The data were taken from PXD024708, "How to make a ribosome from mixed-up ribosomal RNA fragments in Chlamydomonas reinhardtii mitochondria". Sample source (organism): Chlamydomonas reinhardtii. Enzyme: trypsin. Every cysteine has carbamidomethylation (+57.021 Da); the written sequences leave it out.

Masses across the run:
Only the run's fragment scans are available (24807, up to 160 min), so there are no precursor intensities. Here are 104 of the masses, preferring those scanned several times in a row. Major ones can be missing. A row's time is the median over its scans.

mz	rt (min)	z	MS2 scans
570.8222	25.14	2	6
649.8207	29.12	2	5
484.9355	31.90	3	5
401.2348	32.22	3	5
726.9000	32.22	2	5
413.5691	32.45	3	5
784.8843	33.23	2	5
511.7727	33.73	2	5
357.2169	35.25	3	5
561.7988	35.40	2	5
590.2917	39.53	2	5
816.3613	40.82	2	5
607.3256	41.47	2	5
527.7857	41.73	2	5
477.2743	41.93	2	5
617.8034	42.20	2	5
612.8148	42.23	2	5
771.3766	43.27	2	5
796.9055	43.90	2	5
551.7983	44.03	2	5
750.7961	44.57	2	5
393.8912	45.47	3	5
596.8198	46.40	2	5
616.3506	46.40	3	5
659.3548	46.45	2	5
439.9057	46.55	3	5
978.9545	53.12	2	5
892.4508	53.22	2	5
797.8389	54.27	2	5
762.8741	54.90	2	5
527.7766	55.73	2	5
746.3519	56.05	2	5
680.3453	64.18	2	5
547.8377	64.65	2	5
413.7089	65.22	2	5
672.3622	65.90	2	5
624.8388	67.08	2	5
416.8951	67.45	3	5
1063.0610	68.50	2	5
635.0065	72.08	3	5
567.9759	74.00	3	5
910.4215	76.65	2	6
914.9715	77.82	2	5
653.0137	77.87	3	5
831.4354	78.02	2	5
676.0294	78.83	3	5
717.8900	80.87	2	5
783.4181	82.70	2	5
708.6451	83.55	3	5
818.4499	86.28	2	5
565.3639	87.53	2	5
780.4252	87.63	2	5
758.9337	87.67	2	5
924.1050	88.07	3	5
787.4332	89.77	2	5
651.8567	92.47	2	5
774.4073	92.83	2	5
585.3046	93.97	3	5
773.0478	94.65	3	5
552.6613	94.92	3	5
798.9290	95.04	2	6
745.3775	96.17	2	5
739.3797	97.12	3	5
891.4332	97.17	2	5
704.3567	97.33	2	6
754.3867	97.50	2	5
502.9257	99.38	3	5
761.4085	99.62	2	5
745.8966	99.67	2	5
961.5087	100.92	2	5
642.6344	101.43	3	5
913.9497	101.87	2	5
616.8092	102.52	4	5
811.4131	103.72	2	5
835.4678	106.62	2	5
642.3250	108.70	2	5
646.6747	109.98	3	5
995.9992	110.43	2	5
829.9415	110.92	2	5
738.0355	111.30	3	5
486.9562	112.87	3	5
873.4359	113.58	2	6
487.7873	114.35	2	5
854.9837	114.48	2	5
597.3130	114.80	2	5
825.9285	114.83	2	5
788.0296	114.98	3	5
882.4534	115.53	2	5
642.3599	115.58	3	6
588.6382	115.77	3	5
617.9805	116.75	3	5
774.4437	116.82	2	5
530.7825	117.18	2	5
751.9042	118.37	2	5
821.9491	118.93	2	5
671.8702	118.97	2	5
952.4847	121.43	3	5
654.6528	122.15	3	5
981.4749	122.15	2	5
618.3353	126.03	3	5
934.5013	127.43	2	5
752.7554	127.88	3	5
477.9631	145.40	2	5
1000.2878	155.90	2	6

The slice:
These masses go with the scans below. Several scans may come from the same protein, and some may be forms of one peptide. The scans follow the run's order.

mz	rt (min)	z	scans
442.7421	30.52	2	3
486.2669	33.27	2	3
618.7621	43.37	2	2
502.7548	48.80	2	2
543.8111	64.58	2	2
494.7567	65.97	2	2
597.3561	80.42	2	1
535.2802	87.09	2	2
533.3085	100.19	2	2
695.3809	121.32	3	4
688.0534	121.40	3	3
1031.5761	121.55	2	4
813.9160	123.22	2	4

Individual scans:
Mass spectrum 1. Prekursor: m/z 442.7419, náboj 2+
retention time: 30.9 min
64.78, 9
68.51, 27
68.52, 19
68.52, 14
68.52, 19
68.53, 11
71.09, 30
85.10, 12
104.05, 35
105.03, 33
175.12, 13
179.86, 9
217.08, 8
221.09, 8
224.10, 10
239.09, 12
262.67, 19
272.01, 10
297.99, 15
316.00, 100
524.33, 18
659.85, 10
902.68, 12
Top candidate: no peptide assigned

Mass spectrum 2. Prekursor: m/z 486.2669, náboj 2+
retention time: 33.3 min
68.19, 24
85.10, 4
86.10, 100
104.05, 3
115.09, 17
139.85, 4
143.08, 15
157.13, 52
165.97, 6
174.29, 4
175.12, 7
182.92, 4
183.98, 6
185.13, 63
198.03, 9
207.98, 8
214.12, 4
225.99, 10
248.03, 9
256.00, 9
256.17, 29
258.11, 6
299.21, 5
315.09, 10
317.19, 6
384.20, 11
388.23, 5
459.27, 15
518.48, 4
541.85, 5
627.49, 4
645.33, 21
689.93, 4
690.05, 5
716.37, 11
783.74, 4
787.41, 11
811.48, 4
Top candidate: LAAAGEAAAAR
How sure: 99%
Alternatives: n/a
From: Uncharacterized protein (CHLRE_03g179901v5, A0A2K3DXQ3)
Peak labels: immonium L/I (86.10) | internal AA-CO (115.09) | internal AA (143.08) | a2+ (157.13) | y1+ (175.12) | b2+ (185.13) | internal AAA (214.12) | b3+ (256.17) | internal AGE (258.11) | y3+ (317.19) | y4+ (388.23) | y5+ (459.27) | y7+ (645.33) | y8+ (716.37) | y9+ (787.41)

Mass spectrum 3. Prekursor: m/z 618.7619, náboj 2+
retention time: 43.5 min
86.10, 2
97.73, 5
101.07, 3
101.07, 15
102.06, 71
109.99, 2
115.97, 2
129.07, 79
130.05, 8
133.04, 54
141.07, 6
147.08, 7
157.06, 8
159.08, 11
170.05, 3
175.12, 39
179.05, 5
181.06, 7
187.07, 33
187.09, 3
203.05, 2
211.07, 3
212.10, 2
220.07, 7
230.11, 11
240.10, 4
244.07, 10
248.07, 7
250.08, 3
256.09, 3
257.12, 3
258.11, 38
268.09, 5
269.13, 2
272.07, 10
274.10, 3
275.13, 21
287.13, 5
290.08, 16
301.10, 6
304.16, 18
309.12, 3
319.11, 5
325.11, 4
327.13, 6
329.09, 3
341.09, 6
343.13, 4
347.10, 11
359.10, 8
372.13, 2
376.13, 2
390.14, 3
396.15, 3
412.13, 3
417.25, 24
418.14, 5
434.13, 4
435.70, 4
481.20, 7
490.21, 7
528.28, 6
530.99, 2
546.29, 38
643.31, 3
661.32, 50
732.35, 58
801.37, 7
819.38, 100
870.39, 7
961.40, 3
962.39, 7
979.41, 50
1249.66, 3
Top candidate: AGECSADELER
How sure: 99%
Alternatives: n/a
From: Small ribosomal subunit protein uS13 (RPS18, P49202)
Peak labels: immonium L/I (86.10) | a2+ (101.07) | immonium E (102.06) | b2+ (129.07) | immonium C(cam) (133.04) | internal SA-H2O (141.07) | internal SA (159.08) | y1+ (175.12) | internal GE (187.07) | internal CS-CO (220.07) | a3+ (230.11) | b3-H2O+ (240.10) | internal CS (248.07) | internal SAD-H2O (256.09) | b3+ (258.11) | internal EC-H2O (272.07) | internal SAD (274.10) | y2-NH3+ (287.13) | internal EC (290.08) | internal CSA-H2O (301.10) | y2+ (304.16) | internal CSA (319.11) | internal GEC-H2O (329.09) | internal GEC (347.10) | a4+ (390.14) | y3+ (417.25) | b4+ (418.14) | internal GECS (434.13) | y8-H2O++ (481.20) | y8++ (490.21) | y4-H2O+ (528.28) | y4+ (546.29) | y5-H2O+ (643.31) | y5+ (661.32) | y6+ (732.35) | y7-H2O+ (801.37) | y7+ (819.38) | y8-H2O+ (961.40) | y8-NH3+ (962.39) | y8+ (979.41)

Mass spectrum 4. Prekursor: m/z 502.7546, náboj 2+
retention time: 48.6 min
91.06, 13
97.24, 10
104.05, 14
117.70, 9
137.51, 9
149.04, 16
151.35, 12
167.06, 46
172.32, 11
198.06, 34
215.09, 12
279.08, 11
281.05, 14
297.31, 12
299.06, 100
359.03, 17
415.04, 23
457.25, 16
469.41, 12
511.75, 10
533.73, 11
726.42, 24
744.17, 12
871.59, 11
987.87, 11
Top candidate: M(ox)MGIVANPR
How sure: 50%
Alternatives: MM(ox)GIVANPR - 40%
The site of the modification is ambiguous.
From: Small ribosomal subunit protein uS13 (RPS18, P49202)
Peak labels (top candidate): immonium M (104.05) | b2-CH4SO+ (215.09) | b2+ (279.08) | y4+ (457.25) | y7+ (726.42)

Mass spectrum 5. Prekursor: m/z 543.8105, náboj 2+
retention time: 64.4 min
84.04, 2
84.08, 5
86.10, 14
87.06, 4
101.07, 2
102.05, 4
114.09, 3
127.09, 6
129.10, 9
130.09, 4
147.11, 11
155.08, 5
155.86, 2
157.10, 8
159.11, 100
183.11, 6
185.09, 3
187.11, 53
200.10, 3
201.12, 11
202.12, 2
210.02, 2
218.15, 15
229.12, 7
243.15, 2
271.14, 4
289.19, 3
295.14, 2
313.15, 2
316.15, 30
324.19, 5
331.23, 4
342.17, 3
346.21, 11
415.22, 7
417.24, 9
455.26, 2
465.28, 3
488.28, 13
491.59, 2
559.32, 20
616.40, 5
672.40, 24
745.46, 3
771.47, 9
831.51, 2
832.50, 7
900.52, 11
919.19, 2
Top candidate: SVEVLAAAGAAK
How sure: 99%
Alternatives: n/a
From: Uncharacterized protein (CHLRE_03g179901v5, A0A2K3DXQ3)
Peak labels: immonium E-H2O (84.04) | immonium K-NH3 (84.08) | immonium L/I (86.10) | immonium E (102.05) | y1-H2O+ (129.10) | y1-NH3+ (130.09) | y1+ (147.11) | a2+ (159.11) | b2+ (187.11) | internal AAG (200.10) | y2-NH3+ (201.12) | y2+ (218.15) | internal VE (229.12) | internal AAAG (271.14) | y3+ (289.19) | b3+ (316.15) | y4+ (346.21) | b4+ (415.22) | y5+ (417.24) | y6+ (488.28) | y7+ (559.32) | y8+ (672.40) | y9+ (771.47) | y10+ (900.52)

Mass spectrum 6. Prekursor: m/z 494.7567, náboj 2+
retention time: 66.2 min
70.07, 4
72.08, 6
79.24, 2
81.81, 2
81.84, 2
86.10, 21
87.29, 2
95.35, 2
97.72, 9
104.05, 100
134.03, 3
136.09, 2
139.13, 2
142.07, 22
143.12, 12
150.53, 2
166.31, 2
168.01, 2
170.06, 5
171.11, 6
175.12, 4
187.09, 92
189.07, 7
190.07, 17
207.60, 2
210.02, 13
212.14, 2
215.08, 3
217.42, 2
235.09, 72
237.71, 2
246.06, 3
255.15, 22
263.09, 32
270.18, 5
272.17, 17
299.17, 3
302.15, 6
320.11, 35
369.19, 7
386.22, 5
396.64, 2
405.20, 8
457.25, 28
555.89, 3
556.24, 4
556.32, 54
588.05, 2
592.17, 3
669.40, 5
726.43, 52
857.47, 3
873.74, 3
Top candidate: MMGIVANPR
How sure: 99%
Alternatives: n/a
From: Small ribosomal subunit protein uS13 (RPS18, P49202)
Peak labels: immonium P (70.07) | immonium V (72.08) | immonium L/I (86.10) | immonium M (104.05) | internal GI-CO (143.12) | internal GI (171.11) | y1+ (175.12) | internal MG (189.07) | a2+ (235.09) | y2-NH3+ (255.15) | b2+ (263.09) | internal GIV (270.18) | y2+ (272.17) | internal MGI (302.15) | b3+ (320.11) | y3-NH3+ (369.19) | y3+ (386.22) | y4+ (457.25) | y5+ (556.32) | y6+ (669.40) | y7+ (726.43) | y8+ (857.47)

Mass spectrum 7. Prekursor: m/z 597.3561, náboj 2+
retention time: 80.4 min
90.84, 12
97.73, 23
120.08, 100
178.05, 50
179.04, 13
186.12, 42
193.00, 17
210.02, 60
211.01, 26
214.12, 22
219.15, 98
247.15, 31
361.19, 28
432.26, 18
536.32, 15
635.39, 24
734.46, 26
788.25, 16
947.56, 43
Top candidate: FVNVVVGFGKK
How sure: 99%
Alternatives: n/a
From: 40S ribosomal protein S30 (CHLRE_16g666301v5, A8JF66)
Peak labels: immonium F (120.08) | internal GK (186.12) | internal VN (214.12) | a2+ (219.15) | b2+ (247.15) | b3+ (361.19) | y5+ (536.32) | y6+ (635.39) | y7+ (734.46) | y9+ (947.56)

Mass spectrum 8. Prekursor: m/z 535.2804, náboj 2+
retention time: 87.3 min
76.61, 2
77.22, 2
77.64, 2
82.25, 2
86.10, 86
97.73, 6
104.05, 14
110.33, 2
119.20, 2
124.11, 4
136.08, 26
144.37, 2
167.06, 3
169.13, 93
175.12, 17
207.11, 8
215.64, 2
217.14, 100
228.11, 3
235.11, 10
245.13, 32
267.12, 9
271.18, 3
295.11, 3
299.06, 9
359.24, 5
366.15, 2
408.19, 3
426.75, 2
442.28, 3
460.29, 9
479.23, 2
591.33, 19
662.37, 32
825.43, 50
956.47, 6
Top candidate: IMYAMTAIR
How sure: 99%
Alternatives: n/a
From: Small ribosomal subunit protein uS13 (RPS18, P49202)
Peak labels: immonium L/I (86.10) | immonium M (104.05) | immonium Y (136.08) | y1+ (175.12) | internal YA-CO (207.11) | a2+ (217.14) | internal YA (235.11) | b2+ (245.13) | internal MY-CO (267.12) | y2-NH3+ (271.18) | internal MY (295.11) | y3+ (359.24) | internal MYA (366.15) | b3+ (408.19) | y4-H2O+ (442.28) | y4+ (460.29) | b4+ (479.23) | y5+ (591.33) | y6+ (662.37) | y7+ (825.43) | y8+ (956.47)

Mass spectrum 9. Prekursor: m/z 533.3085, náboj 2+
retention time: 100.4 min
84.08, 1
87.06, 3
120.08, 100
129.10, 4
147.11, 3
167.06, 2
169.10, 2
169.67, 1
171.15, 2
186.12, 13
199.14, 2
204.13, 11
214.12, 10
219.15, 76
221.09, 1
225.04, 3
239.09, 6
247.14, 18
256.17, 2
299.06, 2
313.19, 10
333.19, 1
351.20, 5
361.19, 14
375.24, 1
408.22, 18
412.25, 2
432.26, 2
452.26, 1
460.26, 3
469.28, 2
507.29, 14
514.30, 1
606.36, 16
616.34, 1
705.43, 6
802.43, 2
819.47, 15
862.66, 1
Against scan 7, the neutral mass is about 128.10 Da lighter. Shared peaks include that scan's b2+ and b3+. Shifted by that mass: that scan's y5+ to 408.22 (y4+ here), y6+ to 507.29 (y5+ here), y7+ to 606.36 (y6+ here), y9+ to 819.47 (y8+ here).
Top candidate: FVNVVVGFGK
How sure: 99%
Alternatives: n/a
From: 40S ribosomal protein S30 (CHLRE_16g666301v5, A8JF66)
Peak labels: immonium K-NH3 (84.08) | immonium N (87.06) | immonium F (120.08) | y1-H2O+ (129.10) | y1+ (147.11) | internal VV-CO (171.15) | y2-H2O+ (186.12) | internal VV (199.14) | y2+ (204.13) | internal VN (214.12) | a2+ (219.15) | b2+ (247.14) | internal VVG (256.17) | internal VNV (313.19) | a3+ (333.19) | y3+ (351.20) | b3+ (361.19) | y4+ (408.22) | internal VNVV (412.25) | a4+ (432.26) | b4+ (460.26) | y5+ (507.29) | y6+ (606.36) | y7+ (705.43) | y8+ (819.47)

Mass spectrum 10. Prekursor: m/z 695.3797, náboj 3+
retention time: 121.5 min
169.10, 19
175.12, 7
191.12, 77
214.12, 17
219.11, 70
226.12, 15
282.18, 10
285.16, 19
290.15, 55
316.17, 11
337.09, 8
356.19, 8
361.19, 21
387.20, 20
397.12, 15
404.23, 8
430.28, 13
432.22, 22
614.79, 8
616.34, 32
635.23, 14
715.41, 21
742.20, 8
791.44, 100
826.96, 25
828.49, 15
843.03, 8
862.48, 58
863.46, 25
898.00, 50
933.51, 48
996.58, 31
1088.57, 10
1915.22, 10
Top candidate: none found

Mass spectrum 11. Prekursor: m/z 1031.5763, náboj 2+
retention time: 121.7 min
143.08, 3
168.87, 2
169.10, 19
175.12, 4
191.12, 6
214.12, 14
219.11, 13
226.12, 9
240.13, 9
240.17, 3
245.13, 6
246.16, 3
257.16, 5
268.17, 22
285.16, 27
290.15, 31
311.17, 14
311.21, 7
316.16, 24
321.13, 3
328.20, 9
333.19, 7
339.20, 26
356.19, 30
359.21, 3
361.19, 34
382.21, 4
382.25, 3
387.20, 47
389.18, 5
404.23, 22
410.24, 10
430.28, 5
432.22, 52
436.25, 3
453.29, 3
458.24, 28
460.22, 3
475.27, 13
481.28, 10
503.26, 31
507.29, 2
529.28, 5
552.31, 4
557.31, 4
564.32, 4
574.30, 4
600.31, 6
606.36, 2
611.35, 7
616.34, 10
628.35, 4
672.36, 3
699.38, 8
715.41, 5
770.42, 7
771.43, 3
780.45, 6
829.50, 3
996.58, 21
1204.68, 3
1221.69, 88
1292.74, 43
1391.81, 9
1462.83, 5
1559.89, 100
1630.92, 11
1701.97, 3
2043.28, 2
Top candidate: AFAAAAPAVAPQPALVGELAAR
How sure: 99%
Alternatives: n/a
From: Uncharacterized protein (CHLRE_03g179901v5, A0A2K3DXQ3)
Peak labels: internal AA (143.08) | internal AP (169.10) | y1+ (175.12) | a2+ (191.12) | internal AAA (214.12) | b2+ (219.11) | internal PQ (226.12) | internal AAP (240.13) | y2+ (246.16) | internal PAV (268.17) | internal AAAA (285.16) | b3+ (290.15) | internal AAAP (311.17) | a4+ (333.19) | internal APAV (339.20) | b4+ (361.19) | a5+ (404.23) | internal QPAL (410.24) | y4+ (430.28) | b5+ (432.22) | internal PAVAP (436.25) | a6+ (475.27) | b6+ (503.26) | internal PAVAPQ (564.32) | b7+ (600.31) | internal PQPALV (606.36) | y12++ (611.35) | y6+ (616.34) | y7+ (715.41) | b9+ (770.42) | y16-H2O++ (771.43) | y16++ (780.45) | y10+ (996.58) | y12-NH3+ (1204.68) | y12+ (1221.69) | y13+ (1292.74) | y14+ (1391.81) | y15+ (1462.83) | y16+ (1559.89) | y17+ (1630.92) | y18+ (1701.97)

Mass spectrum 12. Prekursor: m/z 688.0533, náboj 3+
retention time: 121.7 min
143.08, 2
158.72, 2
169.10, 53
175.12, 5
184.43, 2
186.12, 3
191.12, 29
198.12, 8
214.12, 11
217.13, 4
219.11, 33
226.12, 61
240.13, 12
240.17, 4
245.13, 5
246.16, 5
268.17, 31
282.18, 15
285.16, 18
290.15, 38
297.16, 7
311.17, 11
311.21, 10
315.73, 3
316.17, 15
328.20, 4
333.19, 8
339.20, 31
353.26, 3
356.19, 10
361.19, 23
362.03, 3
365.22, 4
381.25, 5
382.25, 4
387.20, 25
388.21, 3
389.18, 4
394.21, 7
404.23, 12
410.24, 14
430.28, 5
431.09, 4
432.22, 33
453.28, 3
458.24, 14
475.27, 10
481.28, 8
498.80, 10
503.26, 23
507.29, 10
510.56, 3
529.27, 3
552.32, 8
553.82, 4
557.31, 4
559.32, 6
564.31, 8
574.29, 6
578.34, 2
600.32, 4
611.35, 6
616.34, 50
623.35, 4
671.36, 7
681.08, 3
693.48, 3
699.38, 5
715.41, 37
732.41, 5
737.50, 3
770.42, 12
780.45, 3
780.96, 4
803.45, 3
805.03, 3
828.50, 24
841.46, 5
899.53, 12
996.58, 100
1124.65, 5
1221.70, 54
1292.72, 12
Same neutral mass as scan 11, in a different charge state and at about the same time. Shared peaks include that scan's y4+, y6+, y7+, y10+, y12+, y12++, y13+ and y16++.
Top candidate: AFAAAAPAVAPQPALVGELAAR
How sure: 99%
Alternatives: n/a
From: Uncharacterized protein (CHLRE_03g179901v5, A0A2K3DXQ3)
Peak labels: internal AA (143.08) | internal AP (169.10) | y1+ (175.12) | a2+ (191.12) | internal PQ-CO (198.12) | internal AAA (214.12) | b2+ (219.11) | internal PQ (226.12) | internal AAP (240.13) | y2+ (246.16) | internal PAV (268.17) | internal PAL (282.18) | internal AAAA (285.16) | b3+ (290.15) | internal APQ (297.16) | internal AAAP (311.17) | a4+ (333.19) | internal APAV (339.20) | b4+ (361.19) | internal PALV (381.25) | internal APQP (394.21) | a5+ (404.23) | internal QPAL (410.24) | y4+ (430.28) | b5+ (432.22) | a6+ (475.27) | y10++ (498.80) | b6+ (503.26) | internal PQPAL (507.29) | y11-H2O++ (553.82) | y5+ (559.32) | internal PAVAPQ (564.31) | b7+ (600.32) | y12++ (611.35) | y6+ (616.34) | b8+ (671.36) | y7+ (715.41) | b9+ (770.42) | y16++ (780.45) | y16++ isotope (780.96) | y8+ (828.50) | b10+ (841.46) | y9+ (899.53) | y10+ (996.58) | y11+ (1124.65) | y12+ (1221.70) | y13+ (1292.72)

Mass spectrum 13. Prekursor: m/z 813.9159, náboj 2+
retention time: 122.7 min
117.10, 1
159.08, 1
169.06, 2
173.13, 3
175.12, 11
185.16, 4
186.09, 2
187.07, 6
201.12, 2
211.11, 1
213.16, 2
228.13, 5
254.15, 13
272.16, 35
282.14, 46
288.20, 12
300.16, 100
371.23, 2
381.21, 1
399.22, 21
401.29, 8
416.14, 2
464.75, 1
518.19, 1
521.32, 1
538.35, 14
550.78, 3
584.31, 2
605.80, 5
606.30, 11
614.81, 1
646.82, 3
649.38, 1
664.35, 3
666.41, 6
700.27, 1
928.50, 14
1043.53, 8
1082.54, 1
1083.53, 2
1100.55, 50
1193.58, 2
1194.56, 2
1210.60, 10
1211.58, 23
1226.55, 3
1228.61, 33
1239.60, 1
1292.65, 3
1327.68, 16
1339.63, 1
Top candidate: (ac)-GSLVQGDDFQHILR
How sure: 99%
Alternatives: n/a
From: Small ribosomal subunit protein uS13 (RPS18, P49202)
Peak labels: a2+ (159.08) | b2-H2O+ (169.06) | internal SL-CO (173.13) | y1+ (175.12) | internal LV-CO (185.16) | internal QG (186.09) | b2+ (187.07) | internal SL (201.12) | internal LV (213.16) | internal VQ (228.13) | a3+ (272.16) | b3-H2O+ (282.14) | y2+ (288.20) | b3+ (300.16) | a4+ (371.23) | b4-H2O+ (381.21) | b4+ (399.22) | y3+ (401.29) | internal QGDD (416.14) | y7++ (464.75) | y4-NH3+ (521.32) | y4+ (538.35) | y9++ (550.78) | b6+ (584.31) | y10-H2O++ (605.80) | y10-NH3++ (606.30) | y10++ (614.81) | y5-NH3+ (649.38) | y11++ (664.35) | y5+ (666.41) | y7+ (928.50) | y8+ (1043.53) | y9-H2O+ (1082.54) | y9+ (1100.55) | y10-H2O+ (1210.60) | y10-NH3+ (1211.58) | b11+ (1226.55) | y10+ (1228.61) | y11+ (1327.68) | b12+ (1339.63)

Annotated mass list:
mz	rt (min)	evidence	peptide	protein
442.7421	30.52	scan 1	no label	-
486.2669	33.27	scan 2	LAAAGEAAAAR	Uncharacterized protein (A0A2K3DXQ3)
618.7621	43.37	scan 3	AGECSADELER	RPS18
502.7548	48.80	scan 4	M(ox)MGIVANPR (site uncertain)	RPS18
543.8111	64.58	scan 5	SVEVLAAAGAAK	Uncharacterized protein (A0A2K3DXQ3)
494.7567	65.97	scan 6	MMGIVANPR	RPS18
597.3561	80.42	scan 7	FVNVVVGFGKK	40S ribosomal protein S30 (A8JF66)
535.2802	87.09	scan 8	IMYAMTAIR	RPS18
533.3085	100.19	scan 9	FVNVVVGFGK	40S ribosomal protein S30 (A8JF66)
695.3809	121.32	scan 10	no label	-
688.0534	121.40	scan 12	AFAAAAPAVAPQPALVGELAAR	Uncharacterized protein (A0A2K3DXQ3)
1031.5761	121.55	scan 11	AFAAAAPAVAPQPALVGELAAR	Uncharacterized protein (A0A2K3DXQ3)
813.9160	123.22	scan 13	(ac)-GSLVQGDDFQHILR	RPS18

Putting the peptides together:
- Scans 2, 5, 11 and 12: 3 peptides of Uncharacterized protein (CHLRE_03g179901v5, A0A2K3DXQ3). These scans cover residues 471-503 and 517-528 of its 530 residues.
- Scans 3, 4, 6, 8 and 13: 4 peptides of Small ribosomal subunit protein uS13 (RPS18, P49202). These scans cover residues 2-15, 27-35 and 57-76 of its 153 residues.
- Scans 7 and 9: 2 peptides of 40S ribosomal protein S30 (CHLRE_16g666301v5, A8JF66). These scans cover residues 44-54 of its 62 residues.